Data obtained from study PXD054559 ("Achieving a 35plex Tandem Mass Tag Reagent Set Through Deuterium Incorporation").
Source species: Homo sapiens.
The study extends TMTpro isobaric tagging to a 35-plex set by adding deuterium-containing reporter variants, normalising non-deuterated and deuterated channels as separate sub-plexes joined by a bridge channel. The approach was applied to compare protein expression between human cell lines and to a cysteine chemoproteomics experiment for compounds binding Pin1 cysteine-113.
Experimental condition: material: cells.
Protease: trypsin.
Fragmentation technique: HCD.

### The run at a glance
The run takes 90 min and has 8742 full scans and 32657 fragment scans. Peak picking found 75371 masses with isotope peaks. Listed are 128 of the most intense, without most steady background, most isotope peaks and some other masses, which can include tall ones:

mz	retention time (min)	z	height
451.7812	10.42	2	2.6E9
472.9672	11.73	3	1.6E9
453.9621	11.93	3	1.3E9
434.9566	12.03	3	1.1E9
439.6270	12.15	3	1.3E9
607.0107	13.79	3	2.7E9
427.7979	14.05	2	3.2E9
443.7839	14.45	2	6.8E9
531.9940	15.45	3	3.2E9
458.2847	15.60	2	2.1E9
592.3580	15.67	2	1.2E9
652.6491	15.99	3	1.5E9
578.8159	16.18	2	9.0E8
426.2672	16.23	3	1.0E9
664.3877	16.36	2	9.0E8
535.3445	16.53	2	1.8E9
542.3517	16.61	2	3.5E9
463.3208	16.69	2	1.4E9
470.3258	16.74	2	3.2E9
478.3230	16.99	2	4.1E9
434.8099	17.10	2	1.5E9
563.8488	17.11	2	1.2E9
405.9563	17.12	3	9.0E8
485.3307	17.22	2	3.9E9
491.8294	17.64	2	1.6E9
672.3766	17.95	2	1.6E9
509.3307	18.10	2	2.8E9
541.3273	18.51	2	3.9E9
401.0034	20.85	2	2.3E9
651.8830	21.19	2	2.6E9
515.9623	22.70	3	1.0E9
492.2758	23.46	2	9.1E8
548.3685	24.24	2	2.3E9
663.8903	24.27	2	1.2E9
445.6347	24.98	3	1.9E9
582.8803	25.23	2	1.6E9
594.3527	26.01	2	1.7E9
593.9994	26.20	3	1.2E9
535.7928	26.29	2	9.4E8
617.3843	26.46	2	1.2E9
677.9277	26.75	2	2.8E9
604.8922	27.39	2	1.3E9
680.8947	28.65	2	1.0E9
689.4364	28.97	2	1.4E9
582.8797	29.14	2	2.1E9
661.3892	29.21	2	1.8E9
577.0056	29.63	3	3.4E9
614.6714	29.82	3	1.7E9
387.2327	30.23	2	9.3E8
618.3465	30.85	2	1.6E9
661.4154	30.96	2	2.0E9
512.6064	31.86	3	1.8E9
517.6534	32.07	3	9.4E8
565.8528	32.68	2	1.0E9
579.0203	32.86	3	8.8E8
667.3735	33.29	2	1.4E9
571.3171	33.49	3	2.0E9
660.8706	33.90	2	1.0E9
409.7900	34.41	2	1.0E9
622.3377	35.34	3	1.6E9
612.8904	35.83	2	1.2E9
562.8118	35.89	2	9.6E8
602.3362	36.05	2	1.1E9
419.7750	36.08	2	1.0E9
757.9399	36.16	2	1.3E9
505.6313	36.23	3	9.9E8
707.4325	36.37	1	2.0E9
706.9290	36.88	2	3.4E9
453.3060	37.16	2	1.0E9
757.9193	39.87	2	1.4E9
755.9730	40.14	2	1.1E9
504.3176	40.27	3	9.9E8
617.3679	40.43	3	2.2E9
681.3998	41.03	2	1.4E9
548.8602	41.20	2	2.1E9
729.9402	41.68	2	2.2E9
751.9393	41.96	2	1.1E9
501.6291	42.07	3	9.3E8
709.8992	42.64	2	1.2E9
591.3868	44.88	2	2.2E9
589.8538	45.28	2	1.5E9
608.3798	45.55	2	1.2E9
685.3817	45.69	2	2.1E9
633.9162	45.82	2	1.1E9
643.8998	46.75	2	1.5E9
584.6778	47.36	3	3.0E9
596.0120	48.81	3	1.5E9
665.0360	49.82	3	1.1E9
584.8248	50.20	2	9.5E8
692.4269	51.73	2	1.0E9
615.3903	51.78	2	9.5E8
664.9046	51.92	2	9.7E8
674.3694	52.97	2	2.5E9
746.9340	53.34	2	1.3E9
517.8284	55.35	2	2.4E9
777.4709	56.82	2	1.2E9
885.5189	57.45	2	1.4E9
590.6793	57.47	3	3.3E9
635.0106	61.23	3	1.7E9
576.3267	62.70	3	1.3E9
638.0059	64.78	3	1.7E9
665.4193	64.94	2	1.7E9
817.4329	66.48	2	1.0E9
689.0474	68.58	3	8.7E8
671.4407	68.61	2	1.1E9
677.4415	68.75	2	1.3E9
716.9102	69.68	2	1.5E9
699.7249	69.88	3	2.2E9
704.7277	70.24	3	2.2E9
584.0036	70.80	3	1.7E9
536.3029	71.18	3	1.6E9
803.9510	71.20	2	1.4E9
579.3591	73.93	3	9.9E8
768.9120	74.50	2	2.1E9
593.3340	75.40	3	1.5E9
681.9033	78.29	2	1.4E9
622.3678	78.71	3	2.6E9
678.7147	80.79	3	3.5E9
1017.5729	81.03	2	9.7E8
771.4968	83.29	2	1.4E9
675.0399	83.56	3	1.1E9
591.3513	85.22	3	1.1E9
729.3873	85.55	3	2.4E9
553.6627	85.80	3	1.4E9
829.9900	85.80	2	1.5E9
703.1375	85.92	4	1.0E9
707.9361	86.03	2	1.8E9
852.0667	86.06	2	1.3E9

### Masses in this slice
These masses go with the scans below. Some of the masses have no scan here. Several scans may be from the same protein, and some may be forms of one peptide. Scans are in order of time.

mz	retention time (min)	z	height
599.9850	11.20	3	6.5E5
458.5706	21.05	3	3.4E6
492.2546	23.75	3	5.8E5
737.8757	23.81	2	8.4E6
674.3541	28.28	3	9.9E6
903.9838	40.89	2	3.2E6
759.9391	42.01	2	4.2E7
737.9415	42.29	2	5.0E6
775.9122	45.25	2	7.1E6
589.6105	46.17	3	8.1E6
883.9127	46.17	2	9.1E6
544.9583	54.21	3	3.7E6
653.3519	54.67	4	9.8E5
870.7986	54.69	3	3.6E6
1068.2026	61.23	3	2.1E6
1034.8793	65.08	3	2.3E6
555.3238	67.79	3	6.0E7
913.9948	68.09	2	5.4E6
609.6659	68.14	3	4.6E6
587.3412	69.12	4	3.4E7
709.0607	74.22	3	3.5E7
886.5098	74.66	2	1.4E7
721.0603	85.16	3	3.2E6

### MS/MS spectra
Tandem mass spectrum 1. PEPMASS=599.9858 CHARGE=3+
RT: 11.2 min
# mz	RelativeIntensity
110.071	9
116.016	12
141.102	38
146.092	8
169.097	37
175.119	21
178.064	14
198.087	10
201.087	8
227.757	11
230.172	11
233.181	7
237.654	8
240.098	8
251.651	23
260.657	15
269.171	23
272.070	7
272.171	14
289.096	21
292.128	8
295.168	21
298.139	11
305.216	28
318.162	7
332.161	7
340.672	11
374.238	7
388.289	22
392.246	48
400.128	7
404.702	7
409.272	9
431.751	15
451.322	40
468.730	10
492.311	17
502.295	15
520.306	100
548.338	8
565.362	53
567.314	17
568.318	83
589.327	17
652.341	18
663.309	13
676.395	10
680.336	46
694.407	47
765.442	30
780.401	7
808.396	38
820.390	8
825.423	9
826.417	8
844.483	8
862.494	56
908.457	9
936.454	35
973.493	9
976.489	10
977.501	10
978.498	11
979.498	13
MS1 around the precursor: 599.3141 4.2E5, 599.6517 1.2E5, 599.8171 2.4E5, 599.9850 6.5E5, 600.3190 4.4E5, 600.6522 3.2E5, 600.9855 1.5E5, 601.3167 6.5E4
Call: (+304.21)-SQC(+57.02)QQPAENK(+304.21)
Reliability: 99%
Source protein: Adenylyl cyclase-associated protein 1 (CAP1, Q01518)
Identified fragments: 451.32 (y1), 565.36 (y2), 694.41 (y3), 765.44 (y4), 862.49 (y5), 431.75 (y5++), 392.25 (b1), 520.31 (b2), 680.34 (b3), 808.40 (b4), 936.45 (b5), 548.34 (y2-NH3), 676.40 (y3-H2O), 844.48 (y5-H2O), 502.30 (b2-H2O), 663.31 (b3-NH3), 492.31 (a2), 652.34 (a3), 780.40 (a4), 908.46 (a5), 141.10 (int(PA-CO)), 169.10 (int(PA)), 201.09 (int(AE)), 289.10 (int(QC(+57.02))), 298.14 (int(PAE)), 305.22 (tag ion)

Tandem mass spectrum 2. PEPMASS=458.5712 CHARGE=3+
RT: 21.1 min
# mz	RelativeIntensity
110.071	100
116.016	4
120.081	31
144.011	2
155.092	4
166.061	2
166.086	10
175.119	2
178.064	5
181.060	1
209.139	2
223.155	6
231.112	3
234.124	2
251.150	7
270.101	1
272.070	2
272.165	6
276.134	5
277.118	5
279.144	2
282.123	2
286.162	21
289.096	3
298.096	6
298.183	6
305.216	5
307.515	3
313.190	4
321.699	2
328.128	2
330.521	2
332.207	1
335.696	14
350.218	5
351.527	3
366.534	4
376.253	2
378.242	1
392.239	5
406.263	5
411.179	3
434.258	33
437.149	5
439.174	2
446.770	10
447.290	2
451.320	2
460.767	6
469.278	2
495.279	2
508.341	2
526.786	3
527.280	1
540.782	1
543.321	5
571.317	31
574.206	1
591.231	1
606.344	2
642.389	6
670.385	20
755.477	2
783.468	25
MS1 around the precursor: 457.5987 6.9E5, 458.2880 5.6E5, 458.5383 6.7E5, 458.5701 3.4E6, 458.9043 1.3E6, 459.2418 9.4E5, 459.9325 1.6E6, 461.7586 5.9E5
Call: (+304.21)-EHVLHC(+57.02)QF
Reliability: 99%
Source protein: Translation initiation factor eIF2 assembly protein (CDC123, O75794)
Identified fragments: 166.09 (y1), 591.23 (y4), 434.26 (b1), 571.32 (b2), 286.16 (b2++), 670.39 (b3), 335.70 (b3++), 783.47 (b4), 392.24 (b4++), 460.77 (b5++), 540.78 (b6++), 276.13 (y2-H2O), 277.12 (y2-NH3), 437.15 (y3-NH3), 574.21 (y4-NH3), 406.26 (a1), 543.32 (a2), 642.39 (a3), 755.48 (a4), 223.16 (int(LH-CO)), 251.15 (int(LH)), 270.10 (int(HC(+57.02)-CO)), 289.10 (int(C(+57.02)Q)), 298.10 (int(HC(+57.02))), 350.22 (int(HVL)), 411.18 (int(LHC(+57.02))), 110.07 (immonium H), 120.08 (immonium F), 305.22 (tag ion)

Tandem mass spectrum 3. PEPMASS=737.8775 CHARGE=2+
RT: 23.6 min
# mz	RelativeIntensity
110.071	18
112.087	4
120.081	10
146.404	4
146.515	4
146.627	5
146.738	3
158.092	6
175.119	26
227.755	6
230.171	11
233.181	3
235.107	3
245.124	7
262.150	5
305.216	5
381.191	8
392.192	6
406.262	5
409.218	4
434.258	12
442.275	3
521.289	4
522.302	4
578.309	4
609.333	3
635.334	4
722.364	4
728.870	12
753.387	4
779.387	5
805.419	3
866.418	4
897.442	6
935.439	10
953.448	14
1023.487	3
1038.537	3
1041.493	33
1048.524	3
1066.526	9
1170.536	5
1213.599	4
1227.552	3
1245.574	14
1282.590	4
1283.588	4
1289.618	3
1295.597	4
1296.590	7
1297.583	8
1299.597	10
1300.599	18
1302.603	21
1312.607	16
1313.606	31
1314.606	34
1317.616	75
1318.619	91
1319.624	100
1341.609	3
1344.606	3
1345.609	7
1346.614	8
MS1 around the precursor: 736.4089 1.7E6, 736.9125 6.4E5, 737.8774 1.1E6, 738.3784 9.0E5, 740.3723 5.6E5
Call: (+304.21)-ESGGSGSSLFSR
Reliability: 99%
Source protein: Monocarboxylate transporter 10 (SLC16A10, Q8TF71)
Identified fragments: 175.12 (y1), 262.15 (y2), 409.22 (y3), 522.30 (y4), 609.33 (y5), 753.39 (y7), 897.44 (y9), 1041.49 (y11), 434.26 (b1), 521.29 (b2), 578.31 (b3), 635.33 (b4), 722.36 (b5), 779.39 (b6), 866.42 (b7), 953.45 (b8), 1066.53 (b9), 1213.60 (b10), 158.09 (y1-NH3), 245.12 (y2-NH3), 392.19 (y3-NH3), 1023.49 (y11-H2O), 935.44 (b8-H2O), 1048.52 (b9-H2O), 406.26 (a1), 1038.54 (a9), 728.87 (precursor-H2O++), 112.09 (immonium R-NH3), 120.08 (immonium F), 305.22 (tag ion)

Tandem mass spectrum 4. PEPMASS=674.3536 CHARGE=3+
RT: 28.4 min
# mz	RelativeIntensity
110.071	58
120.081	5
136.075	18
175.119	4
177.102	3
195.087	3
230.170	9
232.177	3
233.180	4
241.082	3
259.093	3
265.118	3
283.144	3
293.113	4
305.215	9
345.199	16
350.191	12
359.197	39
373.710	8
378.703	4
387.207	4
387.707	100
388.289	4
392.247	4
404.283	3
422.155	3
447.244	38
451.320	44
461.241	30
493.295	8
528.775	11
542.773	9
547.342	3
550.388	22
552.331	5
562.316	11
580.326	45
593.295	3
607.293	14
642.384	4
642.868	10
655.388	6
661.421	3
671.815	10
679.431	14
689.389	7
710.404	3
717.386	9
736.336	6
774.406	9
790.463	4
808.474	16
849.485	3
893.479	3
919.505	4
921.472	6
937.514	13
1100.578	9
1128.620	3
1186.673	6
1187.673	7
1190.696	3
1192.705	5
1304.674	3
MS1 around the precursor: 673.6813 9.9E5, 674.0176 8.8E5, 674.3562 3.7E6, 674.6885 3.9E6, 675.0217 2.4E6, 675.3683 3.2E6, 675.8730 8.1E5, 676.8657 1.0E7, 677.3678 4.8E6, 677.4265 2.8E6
Call: (+304.21)-STSHGFYEEEVK(+304.21)
Reliability: 99%
Source protein: Ethylmalonyl-CoA decarboxylase (ECHDC1, Q9NTX5)
Identified fragments: 451.32 (y1), 550.39 (y2), 679.43 (y3), 808.47 (y4), 937.51 (y5), 1100.58 (y6), 1304.67 (y8), 392.25 (b1), 493.30 (b2), 580.33 (b3), 717.39 (b4), 359.20 (b4++), 774.41 (b5), 387.71 (b5++), 921.47 (b6), 461.24 (b6++), 542.77 (b7++), 607.29 (b8++), 671.82 (b9++), 736.34 (b10++), 661.42 (y3-H2O), 790.46 (y4-H2O), 919.51 (y5-H2O), 562.32 (b3-H2O), 350.19 (b4-H2O++), 378.70 (b5-H2O++), 552.33 (a3), 689.39 (a4), 893.48 (a6), 195.09 (int(HG)), 241.08 (int(EE-H2O)), 259.09 (int(EE)), 265.12 (int(YE-CO)), 293.11 (int(YE)), 422.16 (int(YEE)), 110.07 (immonium H), 120.08 (immonium F), 136.08 (immonium Y), 305.22 (tag ion)

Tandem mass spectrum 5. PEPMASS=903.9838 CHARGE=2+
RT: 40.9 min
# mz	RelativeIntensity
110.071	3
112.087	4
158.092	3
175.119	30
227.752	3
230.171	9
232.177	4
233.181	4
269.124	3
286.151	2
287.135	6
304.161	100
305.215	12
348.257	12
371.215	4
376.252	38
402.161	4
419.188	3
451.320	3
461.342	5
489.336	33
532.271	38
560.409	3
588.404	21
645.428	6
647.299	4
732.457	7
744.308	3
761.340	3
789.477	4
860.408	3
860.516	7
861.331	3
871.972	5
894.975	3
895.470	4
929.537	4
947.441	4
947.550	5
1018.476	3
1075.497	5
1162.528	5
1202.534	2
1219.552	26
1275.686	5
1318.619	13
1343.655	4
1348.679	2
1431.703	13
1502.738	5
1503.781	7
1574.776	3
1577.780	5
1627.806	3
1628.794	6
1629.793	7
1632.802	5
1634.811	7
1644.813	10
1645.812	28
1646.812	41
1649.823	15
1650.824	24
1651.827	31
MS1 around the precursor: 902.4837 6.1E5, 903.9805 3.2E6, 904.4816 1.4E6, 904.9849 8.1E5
Call: (+304.21)-ALVGSGASVNDLDER
Reliability: 99%
Source protein: Serine/threonine-protein phosphatase 6 regulatory ankyrin repeat subunit A (ANKRD28, O15084)
Identified fragments: 175.12 (y1), 304.16 (y2), 419.19 (y3), 532.27 (y4), 647.30 (y5), 761.34 (y6), 860.41 (y7), 947.44 (y8), 1018.48 (y9), 1075.50 (y10), 1162.53 (y11), 1219.55 (y12), 1318.62 (y13), 1431.70 (y14), 376.25 (b1), 489.34 (b2), 588.40 (b3), 645.43 (b4), 732.46 (b5), 789.48 (b6), 860.52 (b7), 947.55 (b8), 1275.69 (b11), 1503.78 (b13), 158.09 (y1-NH3), 286.15 (y2-H2O), 287.14 (y2-NH3), 402.16 (y3-NH3), 744.31 (y6-NH3), 1202.53 (y12-NH3), 929.54 (b8-H2O), 348.26 (a1), 461.34 (a2), 560.41 (a3), 894.98 (precursor-H2O++), 895.47 (precursor-NH3++), 112.09 (immonium R-NH3), 305.22 (tag ion)

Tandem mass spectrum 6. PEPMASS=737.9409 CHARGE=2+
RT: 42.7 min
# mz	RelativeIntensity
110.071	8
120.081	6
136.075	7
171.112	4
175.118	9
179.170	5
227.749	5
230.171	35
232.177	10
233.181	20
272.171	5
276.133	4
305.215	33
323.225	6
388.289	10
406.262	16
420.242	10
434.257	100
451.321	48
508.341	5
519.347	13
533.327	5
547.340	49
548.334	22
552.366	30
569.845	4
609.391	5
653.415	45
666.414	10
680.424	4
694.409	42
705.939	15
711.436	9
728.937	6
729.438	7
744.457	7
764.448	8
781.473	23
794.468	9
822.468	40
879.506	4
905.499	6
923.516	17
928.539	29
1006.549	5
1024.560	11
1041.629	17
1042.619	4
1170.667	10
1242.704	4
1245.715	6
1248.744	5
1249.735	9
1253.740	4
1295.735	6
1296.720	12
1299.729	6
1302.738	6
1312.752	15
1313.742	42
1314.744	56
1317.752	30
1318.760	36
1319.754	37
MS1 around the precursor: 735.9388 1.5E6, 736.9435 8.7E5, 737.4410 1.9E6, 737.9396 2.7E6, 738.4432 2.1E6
Call: (+304.21)-EIFQTTK(+304.21)
Reliability: 99%
Source protein: Nucleolar protein 8 (NOL8, Q76FK4)
Identified fragments: 451.32 (y1), 552.37 (y2), 653.42 (y3), 781.47 (y4), 928.54 (y5), 1041.63 (y6), 434.26 (b1), 547.34 (b2), 694.41 (b3), 822.47 (b4), 923.52 (b5), 1024.56 (b6), 764.45 (y4-NH3), 905.50 (b5-H2O), 1006.55 (b6-H2O), 406.26 (a1), 519.35 (a2), 666.41 (a3), 794.47 (a4), 728.94 (precursor-H2O++), 276.13 (int(FQ)), 120.08 (immonium F), 305.22 (tag ion), 729.44 (precursor-H2O++ isotope)

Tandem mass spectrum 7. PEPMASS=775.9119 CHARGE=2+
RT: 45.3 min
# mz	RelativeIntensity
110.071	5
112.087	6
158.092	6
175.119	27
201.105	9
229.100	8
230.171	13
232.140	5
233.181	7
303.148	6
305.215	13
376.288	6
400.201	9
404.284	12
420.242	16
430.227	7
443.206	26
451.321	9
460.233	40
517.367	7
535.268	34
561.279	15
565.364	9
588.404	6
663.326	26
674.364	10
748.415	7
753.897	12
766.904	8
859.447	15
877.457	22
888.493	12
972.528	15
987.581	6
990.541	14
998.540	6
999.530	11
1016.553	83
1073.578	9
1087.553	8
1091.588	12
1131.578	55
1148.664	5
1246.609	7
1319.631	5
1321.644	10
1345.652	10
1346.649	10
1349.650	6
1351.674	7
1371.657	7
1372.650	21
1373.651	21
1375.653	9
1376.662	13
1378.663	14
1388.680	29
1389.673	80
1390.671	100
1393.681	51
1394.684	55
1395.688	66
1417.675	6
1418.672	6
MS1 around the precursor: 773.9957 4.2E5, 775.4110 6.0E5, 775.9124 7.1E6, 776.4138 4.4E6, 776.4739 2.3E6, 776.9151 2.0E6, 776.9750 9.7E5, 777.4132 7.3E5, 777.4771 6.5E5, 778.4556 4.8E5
Call: (+304.21)-DDQLTLTPMGR
Reliability: 99%
Source protein: ATP-dependent RNA helicase DHX33 (DHX33, Q9H6R0)
Identified fragments: 175.12 (y1), 232.14 (y2), 460.23 (y4), 561.28 (y5), 674.36 (y6), 888.49 (y8), 1016.55 (y9), 1131.58 (y10), 420.24 (b1), 535.27 (b2), 663.33 (b3), 877.46 (b5), 990.54 (b6), 1091.59 (b7), 158.09 (y1-NH3), 443.21 (y4-NH3), 998.54 (y9-H2O), 999.53 (y9-NH3), 859.45 (b5-H2O), 972.53 (b6-H2O), 1073.58 (b7-H2O), 766.90 (precursor-H2O++), 201.11 (int(PM-CO)), 229.10 (int(PM)), 112.09 (immonium R-NH3), 305.22 (tag ion)

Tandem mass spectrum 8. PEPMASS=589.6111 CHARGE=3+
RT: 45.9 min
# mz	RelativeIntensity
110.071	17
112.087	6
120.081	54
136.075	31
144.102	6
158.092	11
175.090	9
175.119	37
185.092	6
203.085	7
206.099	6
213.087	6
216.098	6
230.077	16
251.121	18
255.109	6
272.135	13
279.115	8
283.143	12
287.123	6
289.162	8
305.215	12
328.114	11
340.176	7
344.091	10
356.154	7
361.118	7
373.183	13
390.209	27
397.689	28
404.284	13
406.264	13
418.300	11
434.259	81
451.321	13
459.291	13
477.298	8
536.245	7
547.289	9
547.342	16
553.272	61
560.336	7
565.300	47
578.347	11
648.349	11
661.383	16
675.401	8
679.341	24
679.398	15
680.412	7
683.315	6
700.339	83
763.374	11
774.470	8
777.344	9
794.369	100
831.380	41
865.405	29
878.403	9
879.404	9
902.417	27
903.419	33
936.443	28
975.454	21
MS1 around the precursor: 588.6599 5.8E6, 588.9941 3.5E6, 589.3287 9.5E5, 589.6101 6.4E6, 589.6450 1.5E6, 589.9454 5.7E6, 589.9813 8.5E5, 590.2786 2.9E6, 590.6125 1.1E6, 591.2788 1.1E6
Call: (+304.21)-EMNDAAMFYTNR
Reliability: 99%
Source protein: Adenylyl cyclase-associated protein 1 (CAP1, Q01518)
Identified fragments: 175.12 (y1), 289.16 (y2), 390.21 (y3), 553.27 (y4), 700.34 (y5), 831.38 (y6), 902.42 (y7), 434.26 (b1), 565.30 (b2), 679.34 (b3), 794.37 (b4), 865.41 (b5), 936.44 (b6), 158.09 (y1-NH3), 272.14 (y2-NH3), 373.18 (y3-NH3), 536.25 (y4-NH3), 683.32 (y5-NH3), 547.29 (b2-H2O), 777.34 (b4-NH3), 406.26 (a1), 175.09 (int(AM-CO)), 203.09 (int(AM)), 216.10 (int(TN)), 230.08 (int(ND)), 251.12 (int(MF-CO)), 279.12 (int(MF)), 361.12 (int(MND)), 112.09 (immonium R-NH3), 120.08 (immonium F), 136.08 (immonium Y), 305.22 (tag ion)

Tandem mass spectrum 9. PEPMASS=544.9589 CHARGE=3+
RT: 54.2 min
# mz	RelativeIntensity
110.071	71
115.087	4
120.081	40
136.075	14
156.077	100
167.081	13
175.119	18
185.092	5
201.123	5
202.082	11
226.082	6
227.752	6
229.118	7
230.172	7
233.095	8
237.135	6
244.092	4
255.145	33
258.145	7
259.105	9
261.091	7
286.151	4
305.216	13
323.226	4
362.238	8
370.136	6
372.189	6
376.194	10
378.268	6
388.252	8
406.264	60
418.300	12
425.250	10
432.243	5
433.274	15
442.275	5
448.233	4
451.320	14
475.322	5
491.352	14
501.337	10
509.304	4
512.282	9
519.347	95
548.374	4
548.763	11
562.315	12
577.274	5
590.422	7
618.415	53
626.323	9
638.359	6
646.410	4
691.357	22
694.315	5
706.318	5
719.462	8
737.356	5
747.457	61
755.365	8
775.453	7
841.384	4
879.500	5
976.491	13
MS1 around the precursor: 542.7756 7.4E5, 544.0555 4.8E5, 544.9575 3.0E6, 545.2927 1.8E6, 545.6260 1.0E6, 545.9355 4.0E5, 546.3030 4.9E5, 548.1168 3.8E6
Call: (+304.21)-TIVEMENSGLVH
Reliability: 99%
Source protein: Cullin-3 (CUL3, Q13618)
Identified fragments: 156.08 (y1), 255.15 (y2), 425.25 (y4), 512.28 (y5), 626.32 (y6), 755.37 (y7), 406.26 (b1), 519.35 (b2), 618.42 (b3), 747.46 (b4), 237.14 (y2-H2O), 737.36 (y7-H2O), 548.76 (y10-H2O++), 501.34 (b2-H2O), 378.27 (a1), 491.35 (a2), 590.42 (a3), 719.46 (a4), 201.12 (int(VE-CO)), 202.08 (int(NS)), 226.08 (int(EN-H2O)), 229.12 (int(VE)), 233.10 (int(EM-CO)), 244.09 (int(EN)), 258.15 (int(SGL)), 259.11 (int(NSG)), 261.09 (int(EM)), 372.19 (int(NSGL)), 110.07 (immonium H), 305.22 (tag ion)

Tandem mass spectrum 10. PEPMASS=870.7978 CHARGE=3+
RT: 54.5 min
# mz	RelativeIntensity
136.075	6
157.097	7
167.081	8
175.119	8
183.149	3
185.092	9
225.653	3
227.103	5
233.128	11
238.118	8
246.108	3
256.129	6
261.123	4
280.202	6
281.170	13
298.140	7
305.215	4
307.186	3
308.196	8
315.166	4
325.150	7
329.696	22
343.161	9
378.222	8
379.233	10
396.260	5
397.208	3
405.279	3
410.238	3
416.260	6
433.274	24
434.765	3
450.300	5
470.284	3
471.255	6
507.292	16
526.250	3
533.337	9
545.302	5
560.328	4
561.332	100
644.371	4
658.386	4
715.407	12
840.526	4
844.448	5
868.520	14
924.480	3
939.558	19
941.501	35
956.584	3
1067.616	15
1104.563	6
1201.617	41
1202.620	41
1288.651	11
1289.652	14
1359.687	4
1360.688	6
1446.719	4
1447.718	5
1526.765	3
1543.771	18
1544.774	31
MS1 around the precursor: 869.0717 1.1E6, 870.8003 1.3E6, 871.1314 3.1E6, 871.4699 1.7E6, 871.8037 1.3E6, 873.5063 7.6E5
Call: (+304.21)-QQPPLAQPSASPYPEAVELQR
Reliability: 99%
Source protein: ATP-dependent RNA helicase DHX33 (DHX33, Q9H6R0)
Identified fragments: 175.12 (y1), 416.26 (y3), 545.30 (y4), 644.37 (y5), 715.41 (y6), 844.45 (y7), 941.50 (y8), 471.26 (y8++), 1104.56 (y9), 1201.62 (y10), 1288.65 (y11), 1359.69 (y12), 1446.72 (y13), 1543.77 (y14), 433.27 (b1), 561.33 (b2), 658.39 (b3), 868.52 (b5), 939.56 (b6), 1067.62 (b7), 924.48 (y8-NH3), 405.28 (a1), 533.34 (a2), 840.53 (a5), 157.10 (int(PS-CO)), 167.08 (int(PS-H2O)), 185.09 (int(PS)), 227.10 (int(PE)), 233.13 (int(PY-CO)), 238.12 (int(PSA-H2O)), 246.11 (int(SAS)), 256.13 (int(PSA)), 261.12 (int(PY)), 298.14 (int(PEA)), 308.20 (int(PPL)), 343.16 (int(PSAS)), 379.23 (int(PPLA)), 397.21 (int(PEAV)), 410.24 (int(PLAQ)), 507.29 (int(PPLAQ)), 526.25 (int(PEAVE)), 136.08 (immonium Y), 305.22 (tag ion), 1202.62 (y10 isotope), 1289.65 (y11 isotope), 1360.69 (y12 isotope), 1447.72 (y13 isotope), 1544.77 (y14 isotope)

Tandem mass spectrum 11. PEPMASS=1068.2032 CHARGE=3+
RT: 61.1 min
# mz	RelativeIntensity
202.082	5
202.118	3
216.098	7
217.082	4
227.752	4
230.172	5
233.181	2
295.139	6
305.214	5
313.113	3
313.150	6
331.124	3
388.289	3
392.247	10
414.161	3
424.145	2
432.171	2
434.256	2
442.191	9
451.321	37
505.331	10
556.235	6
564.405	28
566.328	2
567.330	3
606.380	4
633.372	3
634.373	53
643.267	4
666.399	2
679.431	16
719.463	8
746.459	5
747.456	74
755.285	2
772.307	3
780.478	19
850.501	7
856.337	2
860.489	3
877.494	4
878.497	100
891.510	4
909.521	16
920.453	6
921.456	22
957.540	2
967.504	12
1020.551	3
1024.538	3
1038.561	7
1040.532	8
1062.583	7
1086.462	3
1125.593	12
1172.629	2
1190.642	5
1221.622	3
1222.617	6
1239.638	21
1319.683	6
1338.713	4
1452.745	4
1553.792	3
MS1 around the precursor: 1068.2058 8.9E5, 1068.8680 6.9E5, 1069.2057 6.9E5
Call: (+304.21)-SIEIMPSQENSETNVNSEETDLK(+304.21)
Reliability: 99%
Source protein: Protein PRR14L (PRR14L, Q5THK1)
Identified fragments: 451.32 (y1), 564.41 (y2), 679.43 (y3), 780.48 (y4), 909.52 (y5), 1038.56 (y6), 1125.59 (y7), 1239.64 (y8), 1338.71 (y9), 1452.75 (y10), 1553.79 (y11), 392.25 (b1), 505.33 (b2), 634.37 (b3), 747.46 (b4), 878.50 (b5), 1062.58 (b7), 1190.64 (b8), 1319.68 (b9), 891.51 (y5-H2O), 1020.55 (y6-H2O), 1221.62 (y8-H2O), 1222.62 (y8-NH3), 860.49 (b5-H2O), 957.54 (b6-H2O), 1172.63 (b8-H2O), 606.38 (a3), 719.46 (a4), 850.50 (a5), 202.08 (int(NS)), 216.10 (int(SQ)), 217.08 (int(SE)), 295.14 (int(PSQ-H2O)), 313.11 (int(ENS-H2O)), 313.15 (int(PSQ)), 331.12 (int(ENS)), 432.17 (int(NSET)), 442.19 (int(PSQE)), 556.24 (int(PSQEN)), 643.27 (int(PSQENS)), 305.21 (tag ion)

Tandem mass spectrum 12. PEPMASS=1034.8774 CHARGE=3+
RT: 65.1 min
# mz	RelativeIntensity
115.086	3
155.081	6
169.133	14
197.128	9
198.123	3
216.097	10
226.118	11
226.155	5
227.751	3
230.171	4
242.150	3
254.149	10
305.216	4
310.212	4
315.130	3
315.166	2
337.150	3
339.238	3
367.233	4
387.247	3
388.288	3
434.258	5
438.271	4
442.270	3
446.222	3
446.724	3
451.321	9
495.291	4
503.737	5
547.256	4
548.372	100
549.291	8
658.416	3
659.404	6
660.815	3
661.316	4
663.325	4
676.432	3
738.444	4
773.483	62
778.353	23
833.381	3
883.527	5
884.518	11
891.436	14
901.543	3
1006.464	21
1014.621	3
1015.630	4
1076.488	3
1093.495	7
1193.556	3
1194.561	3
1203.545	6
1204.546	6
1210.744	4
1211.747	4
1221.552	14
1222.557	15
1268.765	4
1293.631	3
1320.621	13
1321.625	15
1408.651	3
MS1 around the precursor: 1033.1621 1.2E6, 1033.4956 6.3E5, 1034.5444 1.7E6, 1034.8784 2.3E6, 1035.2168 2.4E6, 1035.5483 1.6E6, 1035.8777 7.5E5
Call: (+304.21)-EDNDLDSQVSQEGLGPVLQPQPK(+304.21) via the M+1 peak
Reliability: 50%
Alternatives: (+304.21)-EDNDLDSQVSQ(+0.98)EGLGPVLQPQPK(+304.21) (confidence 30%); anything else (confidence 20%)
Source protein: HCLS1-associated protein X-1 (HAX1, O00165), if the peptide is right
Identified fragments (top candidate): 451.32 (y1), 548.37 (y2), 676.43 (y3), 773.48 (y4), 387.25 (y4++), 901.54 (y5), 1014.62 (y6), 1210.74 (y8), 434.26 (b1), 663.33 (b3), 778.35 (b4), 891.44 (b5), 1006.46 (b6), 1093.50 (b7), 1221.55 (b8), 1320.62 (b9), 658.42 (y3-H2O), 659.40 (y3-NH3), 884.52 (y5-NH3), 1203.55 (b8-H2O), 1193.56 (a8), 155.08 (int(GP)), 169.13 (int(PV-CO)), 197.13 (int(PV)), 198.12 (int(QP-CO)), 216.10 (int(SQ)), 226.12 (int(QP)), 242.15 (int(LQ)), 254.15 (int(GPV)), 310.21 (int(PVL)), 315.13 (int(QEG)), 315.17 (int(SQV)), 367.23 (int(LGPV)), 438.27 (int(PVLQ)), 305.22 (tag ion), 1015.63 (y6 isotope), 1194.56 (a8 isotope), 1204.55 (b8-H2O isotope), 1211.75 (y8 isotope), 1222.56 (b8 isotope), 1321.63 (b9 isotope)

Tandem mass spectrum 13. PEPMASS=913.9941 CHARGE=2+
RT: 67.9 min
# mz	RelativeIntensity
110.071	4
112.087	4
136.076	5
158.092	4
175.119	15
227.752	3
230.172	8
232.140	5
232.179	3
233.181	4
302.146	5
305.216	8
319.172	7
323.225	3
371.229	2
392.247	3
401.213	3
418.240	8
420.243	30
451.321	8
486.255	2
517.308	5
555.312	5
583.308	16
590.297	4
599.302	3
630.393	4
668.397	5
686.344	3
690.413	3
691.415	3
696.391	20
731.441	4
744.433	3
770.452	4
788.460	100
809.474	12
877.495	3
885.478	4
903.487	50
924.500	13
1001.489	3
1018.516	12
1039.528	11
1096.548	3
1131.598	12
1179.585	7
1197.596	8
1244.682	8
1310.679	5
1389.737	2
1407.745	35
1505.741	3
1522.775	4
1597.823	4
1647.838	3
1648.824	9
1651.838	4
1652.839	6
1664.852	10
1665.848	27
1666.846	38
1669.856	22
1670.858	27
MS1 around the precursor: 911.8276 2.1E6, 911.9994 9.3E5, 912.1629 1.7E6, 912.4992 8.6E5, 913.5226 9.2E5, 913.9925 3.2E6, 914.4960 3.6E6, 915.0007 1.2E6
Call: (+304.21)-DYLLDDGTLVVSGR
Reliability: 99%
Source protein: Translation initiation factor eIF2 assembly protein (CDC123, O75794)
Identified fragments: 175.12 (y1), 232.14 (y2), 319.17 (y3), 418.24 (y4), 517.31 (y5), 630.39 (y6), 731.44 (y7), 788.46 (y8), 903.49 (y9), 1018.52 (y10), 1131.60 (y11), 1244.68 (y12), 1407.75 (y13), 420.24 (b1), 583.31 (b2), 696.39 (b3), 809.47 (b4), 924.50 (b5), 1039.53 (b6), 1096.55 (b7), 1197.60 (b8), 1310.68 (b9), 158.09 (y1-NH3), 302.15 (y3-NH3), 401.21 (y4-NH3), 770.45 (y8-H2O), 885.48 (y9-H2O), 1001.49 (y10-NH3), 1389.74 (y13-H2O), 1179.59 (b8-H2O), 392.25 (a1), 555.31 (a2), 668.40 (a3), 371.23 (int(GTLV)), 112.09 (immonium R-NH3), 136.08 (immonium Y), 305.22 (tag ion)

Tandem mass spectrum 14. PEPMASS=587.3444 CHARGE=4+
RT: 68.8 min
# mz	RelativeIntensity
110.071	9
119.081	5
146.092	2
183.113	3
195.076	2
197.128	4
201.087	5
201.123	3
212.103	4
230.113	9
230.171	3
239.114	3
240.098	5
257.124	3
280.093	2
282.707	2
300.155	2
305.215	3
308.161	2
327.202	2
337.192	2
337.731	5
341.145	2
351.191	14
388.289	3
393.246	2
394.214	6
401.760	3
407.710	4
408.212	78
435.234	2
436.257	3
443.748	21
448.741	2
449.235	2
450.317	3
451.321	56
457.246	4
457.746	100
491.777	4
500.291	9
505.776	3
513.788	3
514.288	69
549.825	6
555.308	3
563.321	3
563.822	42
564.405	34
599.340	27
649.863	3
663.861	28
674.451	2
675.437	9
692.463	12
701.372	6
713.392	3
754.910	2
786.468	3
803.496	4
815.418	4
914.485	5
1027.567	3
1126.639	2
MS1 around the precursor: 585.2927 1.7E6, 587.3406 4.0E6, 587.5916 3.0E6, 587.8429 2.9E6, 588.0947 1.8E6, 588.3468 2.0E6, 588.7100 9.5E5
Call: (+304.21)-MQHNVLVAEVTQQLK(+304.21)
Reliability: 99%
Source protein: Cullin-3 (CUL3, Q13618)
Identified fragments: 451.32 (y1), 564.41 (y2), 282.71 (y2++), 692.46 (y3), 436.26 (b1), 701.37 (b3), 351.19 (b3++), 815.42 (b4), 408.21 (b4++), 914.49 (b5), 457.75 (b5++), 1027.57 (b6), 514.29 (b6++), 1126.64 (b7), 563.82 (b7++), 599.34 (b8++), 663.86 (b9++), 713.39 (b10++), 674.45 (y3-H2O), 675.44 (y3-NH3), 803.50 (y4-NH3), 448.74 (b5-H2O++), 449.24 (b5-NH3++), 505.78 (b6-NH3++), 555.31 (b7-NH3++), 754.91 (b11-H2O++), 183.11 (int(VT-H2O)), 201.09 (int(AE)), 201.12 (int(VT)), 212.10 (int(TQ-H2O)), 230.11 (int(TQ)), 257.12 (int(QQ)), 300.16 (int(VAE)), 327.20 (int(NVL)), 110.07 (immonium H), 305.22 (tag ion)

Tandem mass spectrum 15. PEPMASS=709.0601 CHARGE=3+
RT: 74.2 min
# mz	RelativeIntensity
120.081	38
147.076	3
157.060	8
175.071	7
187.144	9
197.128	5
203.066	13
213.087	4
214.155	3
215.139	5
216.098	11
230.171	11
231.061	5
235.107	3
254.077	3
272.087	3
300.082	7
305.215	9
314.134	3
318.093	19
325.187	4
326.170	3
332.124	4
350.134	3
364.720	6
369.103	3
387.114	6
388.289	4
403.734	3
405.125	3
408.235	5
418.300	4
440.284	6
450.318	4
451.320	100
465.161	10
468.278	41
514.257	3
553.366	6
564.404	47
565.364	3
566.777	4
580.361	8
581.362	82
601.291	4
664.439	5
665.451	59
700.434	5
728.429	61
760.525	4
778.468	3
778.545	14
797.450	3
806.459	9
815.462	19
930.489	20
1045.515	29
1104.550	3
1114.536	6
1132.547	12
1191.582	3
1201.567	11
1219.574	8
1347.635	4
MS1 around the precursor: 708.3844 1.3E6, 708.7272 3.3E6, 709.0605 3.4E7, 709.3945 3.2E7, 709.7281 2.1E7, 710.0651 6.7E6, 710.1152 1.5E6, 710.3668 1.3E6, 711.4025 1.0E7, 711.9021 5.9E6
Call: (+304.21)-YIFSDDSSQLTIK(+304.21)
Reliability: 99%
Source protein: Neural cell adhesion molecule 1 (NCAM1, P13591)
Identified fragments: 451.32 (y1), 564.40 (y2), 665.45 (y3), 468.28 (b1), 581.36 (b2), 728.43 (b3), 815.46 (b4), 930.49 (b5), 1045.52 (b6), 1132.55 (b7), 1219.57 (b8), 1347.64 (b9), 760.53 (y4-H2O), 797.45 (b4-H2O), 1114.54 (b7-H2O), 1201.57 (b8-H2O), 440.28 (a1), 553.37 (a2), 700.43 (a3), 1104.55 (a7), 1191.58 (a8), 147.08 (int(SS-CO)), 157.06 (int(SS-H2O)), 175.07 (int(SS)), 187.14 (int(LT-CO)), 197.13 (int(LT-H2O)), 203.07 (int(SD)), 215.14 (int(LT)), 216.10 (int(SQ)), 231.06 (int(DD)), 235.11 (int(FS)), 300.08 (int(SDD-H2O)), 318.09 (int(SDD)), 332.12 (int(FSD-H2O)), 350.13 (int(FSD)), 405.13 (int(SDDS)), 465.16 (int(FSDD)), 120.08 (immonium F), 305.22 (tag ion)

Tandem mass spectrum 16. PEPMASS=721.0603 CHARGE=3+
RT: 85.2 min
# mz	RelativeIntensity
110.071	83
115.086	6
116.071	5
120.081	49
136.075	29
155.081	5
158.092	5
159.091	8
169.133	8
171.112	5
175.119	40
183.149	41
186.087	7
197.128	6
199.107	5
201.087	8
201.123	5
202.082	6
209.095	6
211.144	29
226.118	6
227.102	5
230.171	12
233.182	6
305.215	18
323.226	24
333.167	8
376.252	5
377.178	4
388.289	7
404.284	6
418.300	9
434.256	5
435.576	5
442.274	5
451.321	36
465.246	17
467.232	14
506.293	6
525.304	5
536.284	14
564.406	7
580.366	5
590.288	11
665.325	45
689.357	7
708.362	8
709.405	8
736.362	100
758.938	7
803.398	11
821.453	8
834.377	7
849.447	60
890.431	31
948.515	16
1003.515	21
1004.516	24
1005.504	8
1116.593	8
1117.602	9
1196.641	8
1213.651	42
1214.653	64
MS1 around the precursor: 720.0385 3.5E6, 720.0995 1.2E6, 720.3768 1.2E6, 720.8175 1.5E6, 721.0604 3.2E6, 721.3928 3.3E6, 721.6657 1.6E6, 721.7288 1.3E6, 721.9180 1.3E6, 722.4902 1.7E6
Call: (+304.21)-C(+57.02)AEALVPLLSNVNVSDR
Reliability: 99%
Source protein: Serine/threonine-protein phosphatase 6 regulatory ankyrin repeat subunit A (ANKRD28, O15084)
Identified fragments: 175.12 (y1), 377.18 (y3), 590.29 (y5), 689.36 (y6), 803.40 (y7), 890.43 (y8), 1003.52 (y9), 1116.59 (y10), 1213.65 (y11), 465.25 (b1), 536.28 (b2), 665.33 (b3), 736.36 (b4), 849.45 (b5), 948.52 (b6), 158.09 (y1-NH3), 708.36 (a4), 821.45 (a5), 169.13 (int(VP-CO)), 183.15 (int(PL-CO)), 197.13 (int(VP)), 201.09 (int(AE)), 201.12 (int(LS)), 202.08 (int(SN)), 211.14 (int(PL)), 525.30 (int(PLLSN)), 305.22 (tag ion), 1004.52 (y9 isotope), 1117.60 (y10 isotope)

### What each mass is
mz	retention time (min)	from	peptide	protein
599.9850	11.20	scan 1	(+304.21)-SQC(+57.02)QQPAENK(+304.21)	CAP1
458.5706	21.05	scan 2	(+304.21)-EHVLHC(+57.02)QF	CDC123
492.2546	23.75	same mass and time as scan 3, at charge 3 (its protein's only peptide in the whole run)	(+304.21)-ESGGSGSSLFSR	SLC16A10 (rests on one peptide)
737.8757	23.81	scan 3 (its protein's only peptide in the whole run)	(+304.21)-ESGGSGSSLFSR	SLC16A10 (rests on one peptide)
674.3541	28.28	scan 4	(+304.21)-STSHGFYEEEVK(+304.21)	ECHDC1
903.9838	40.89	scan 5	(+304.21)-ALVGSGASVNDLDER	ANKRD28
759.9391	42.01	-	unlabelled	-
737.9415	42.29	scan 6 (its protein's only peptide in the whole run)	(+304.21)-EIFQTTK(+304.21)	NOL8 (rests on one peptide)
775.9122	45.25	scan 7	(+304.21)-DDQLTLTPMGR	DHX33
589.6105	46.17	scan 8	(+304.21)-EMNDAAMFYTNR	CAP1
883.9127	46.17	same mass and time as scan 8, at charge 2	(+304.21)-EMNDAAMFYTNR	CAP1
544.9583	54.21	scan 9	(+304.21)-TIVEMENSGLVH	CUL3
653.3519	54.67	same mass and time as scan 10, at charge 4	(+304.21)-QQPPLAQPSASPYPEAVELQR	DHX33
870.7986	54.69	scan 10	(+304.21)-QQPPLAQPSASPYPEAVELQR	DHX33
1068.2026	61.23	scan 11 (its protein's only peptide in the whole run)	(+304.21)-SIEIMPSQENSETNVNSEETDLK(+304.21)	PRR14L (rests on one peptide)
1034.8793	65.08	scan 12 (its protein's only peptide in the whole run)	(+304.21)-EDNDLDSQVSQEGLGPVLQPQPK(+304.21) via the M+1 peak (uncertain)	HAX1, if the peptide is right (rests on one peptide)
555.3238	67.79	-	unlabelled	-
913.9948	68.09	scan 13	(+304.21)-DYLLDDGTLVVSGR	CDC123
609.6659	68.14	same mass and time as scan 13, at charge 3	(+304.21)-DYLLDDGTLVVSGR	CDC123
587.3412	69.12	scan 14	(+304.21)-MQHNVLVAEVTQQLK(+304.21)	CUL3
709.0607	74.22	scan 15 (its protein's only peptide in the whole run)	(+304.21)-YIFSDDSSQLTIK(+304.21)	NCAM1 (rests on one peptide)
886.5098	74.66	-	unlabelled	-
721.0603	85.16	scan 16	(+304.21)-C(+57.02)AEALVPLLSNVNVSDR	ANKRD28

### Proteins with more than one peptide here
- Scans 1 and 8: 2 peptides of Adenylyl cyclase-associated protein 1 (CAP1, Q01518). These scans cover residues 91-100 and 156-167 of its 475 residues.
- Scans 2 and 13: 2 peptides of Translation initiation factor eIF2 assembly protein (CDC123, O75794). These scans cover residues 4-11 and 36-49 of its 336 residues.
- Scans 5 and 16: 2 peptides of Serine/threonine-protein phosphatase 6 regulatory ankyrin repeat subunit A (ANKRD28, O15084). These scans cover residues 122-138 and 456-470 of its 1053 residues.
- Scans 7 and 10: 2 peptides of ATP-dependent RNA helicase DHX33 (DHX33, Q9H6R0). These scans cover residues 51-71 and 485-495 of its 707 residues.
- Scans 9 and 14: 2 peptides of Cullin-3 (CUL3, Q13618). These scans cover residues 275-286 and 717-731 of its 768 residues.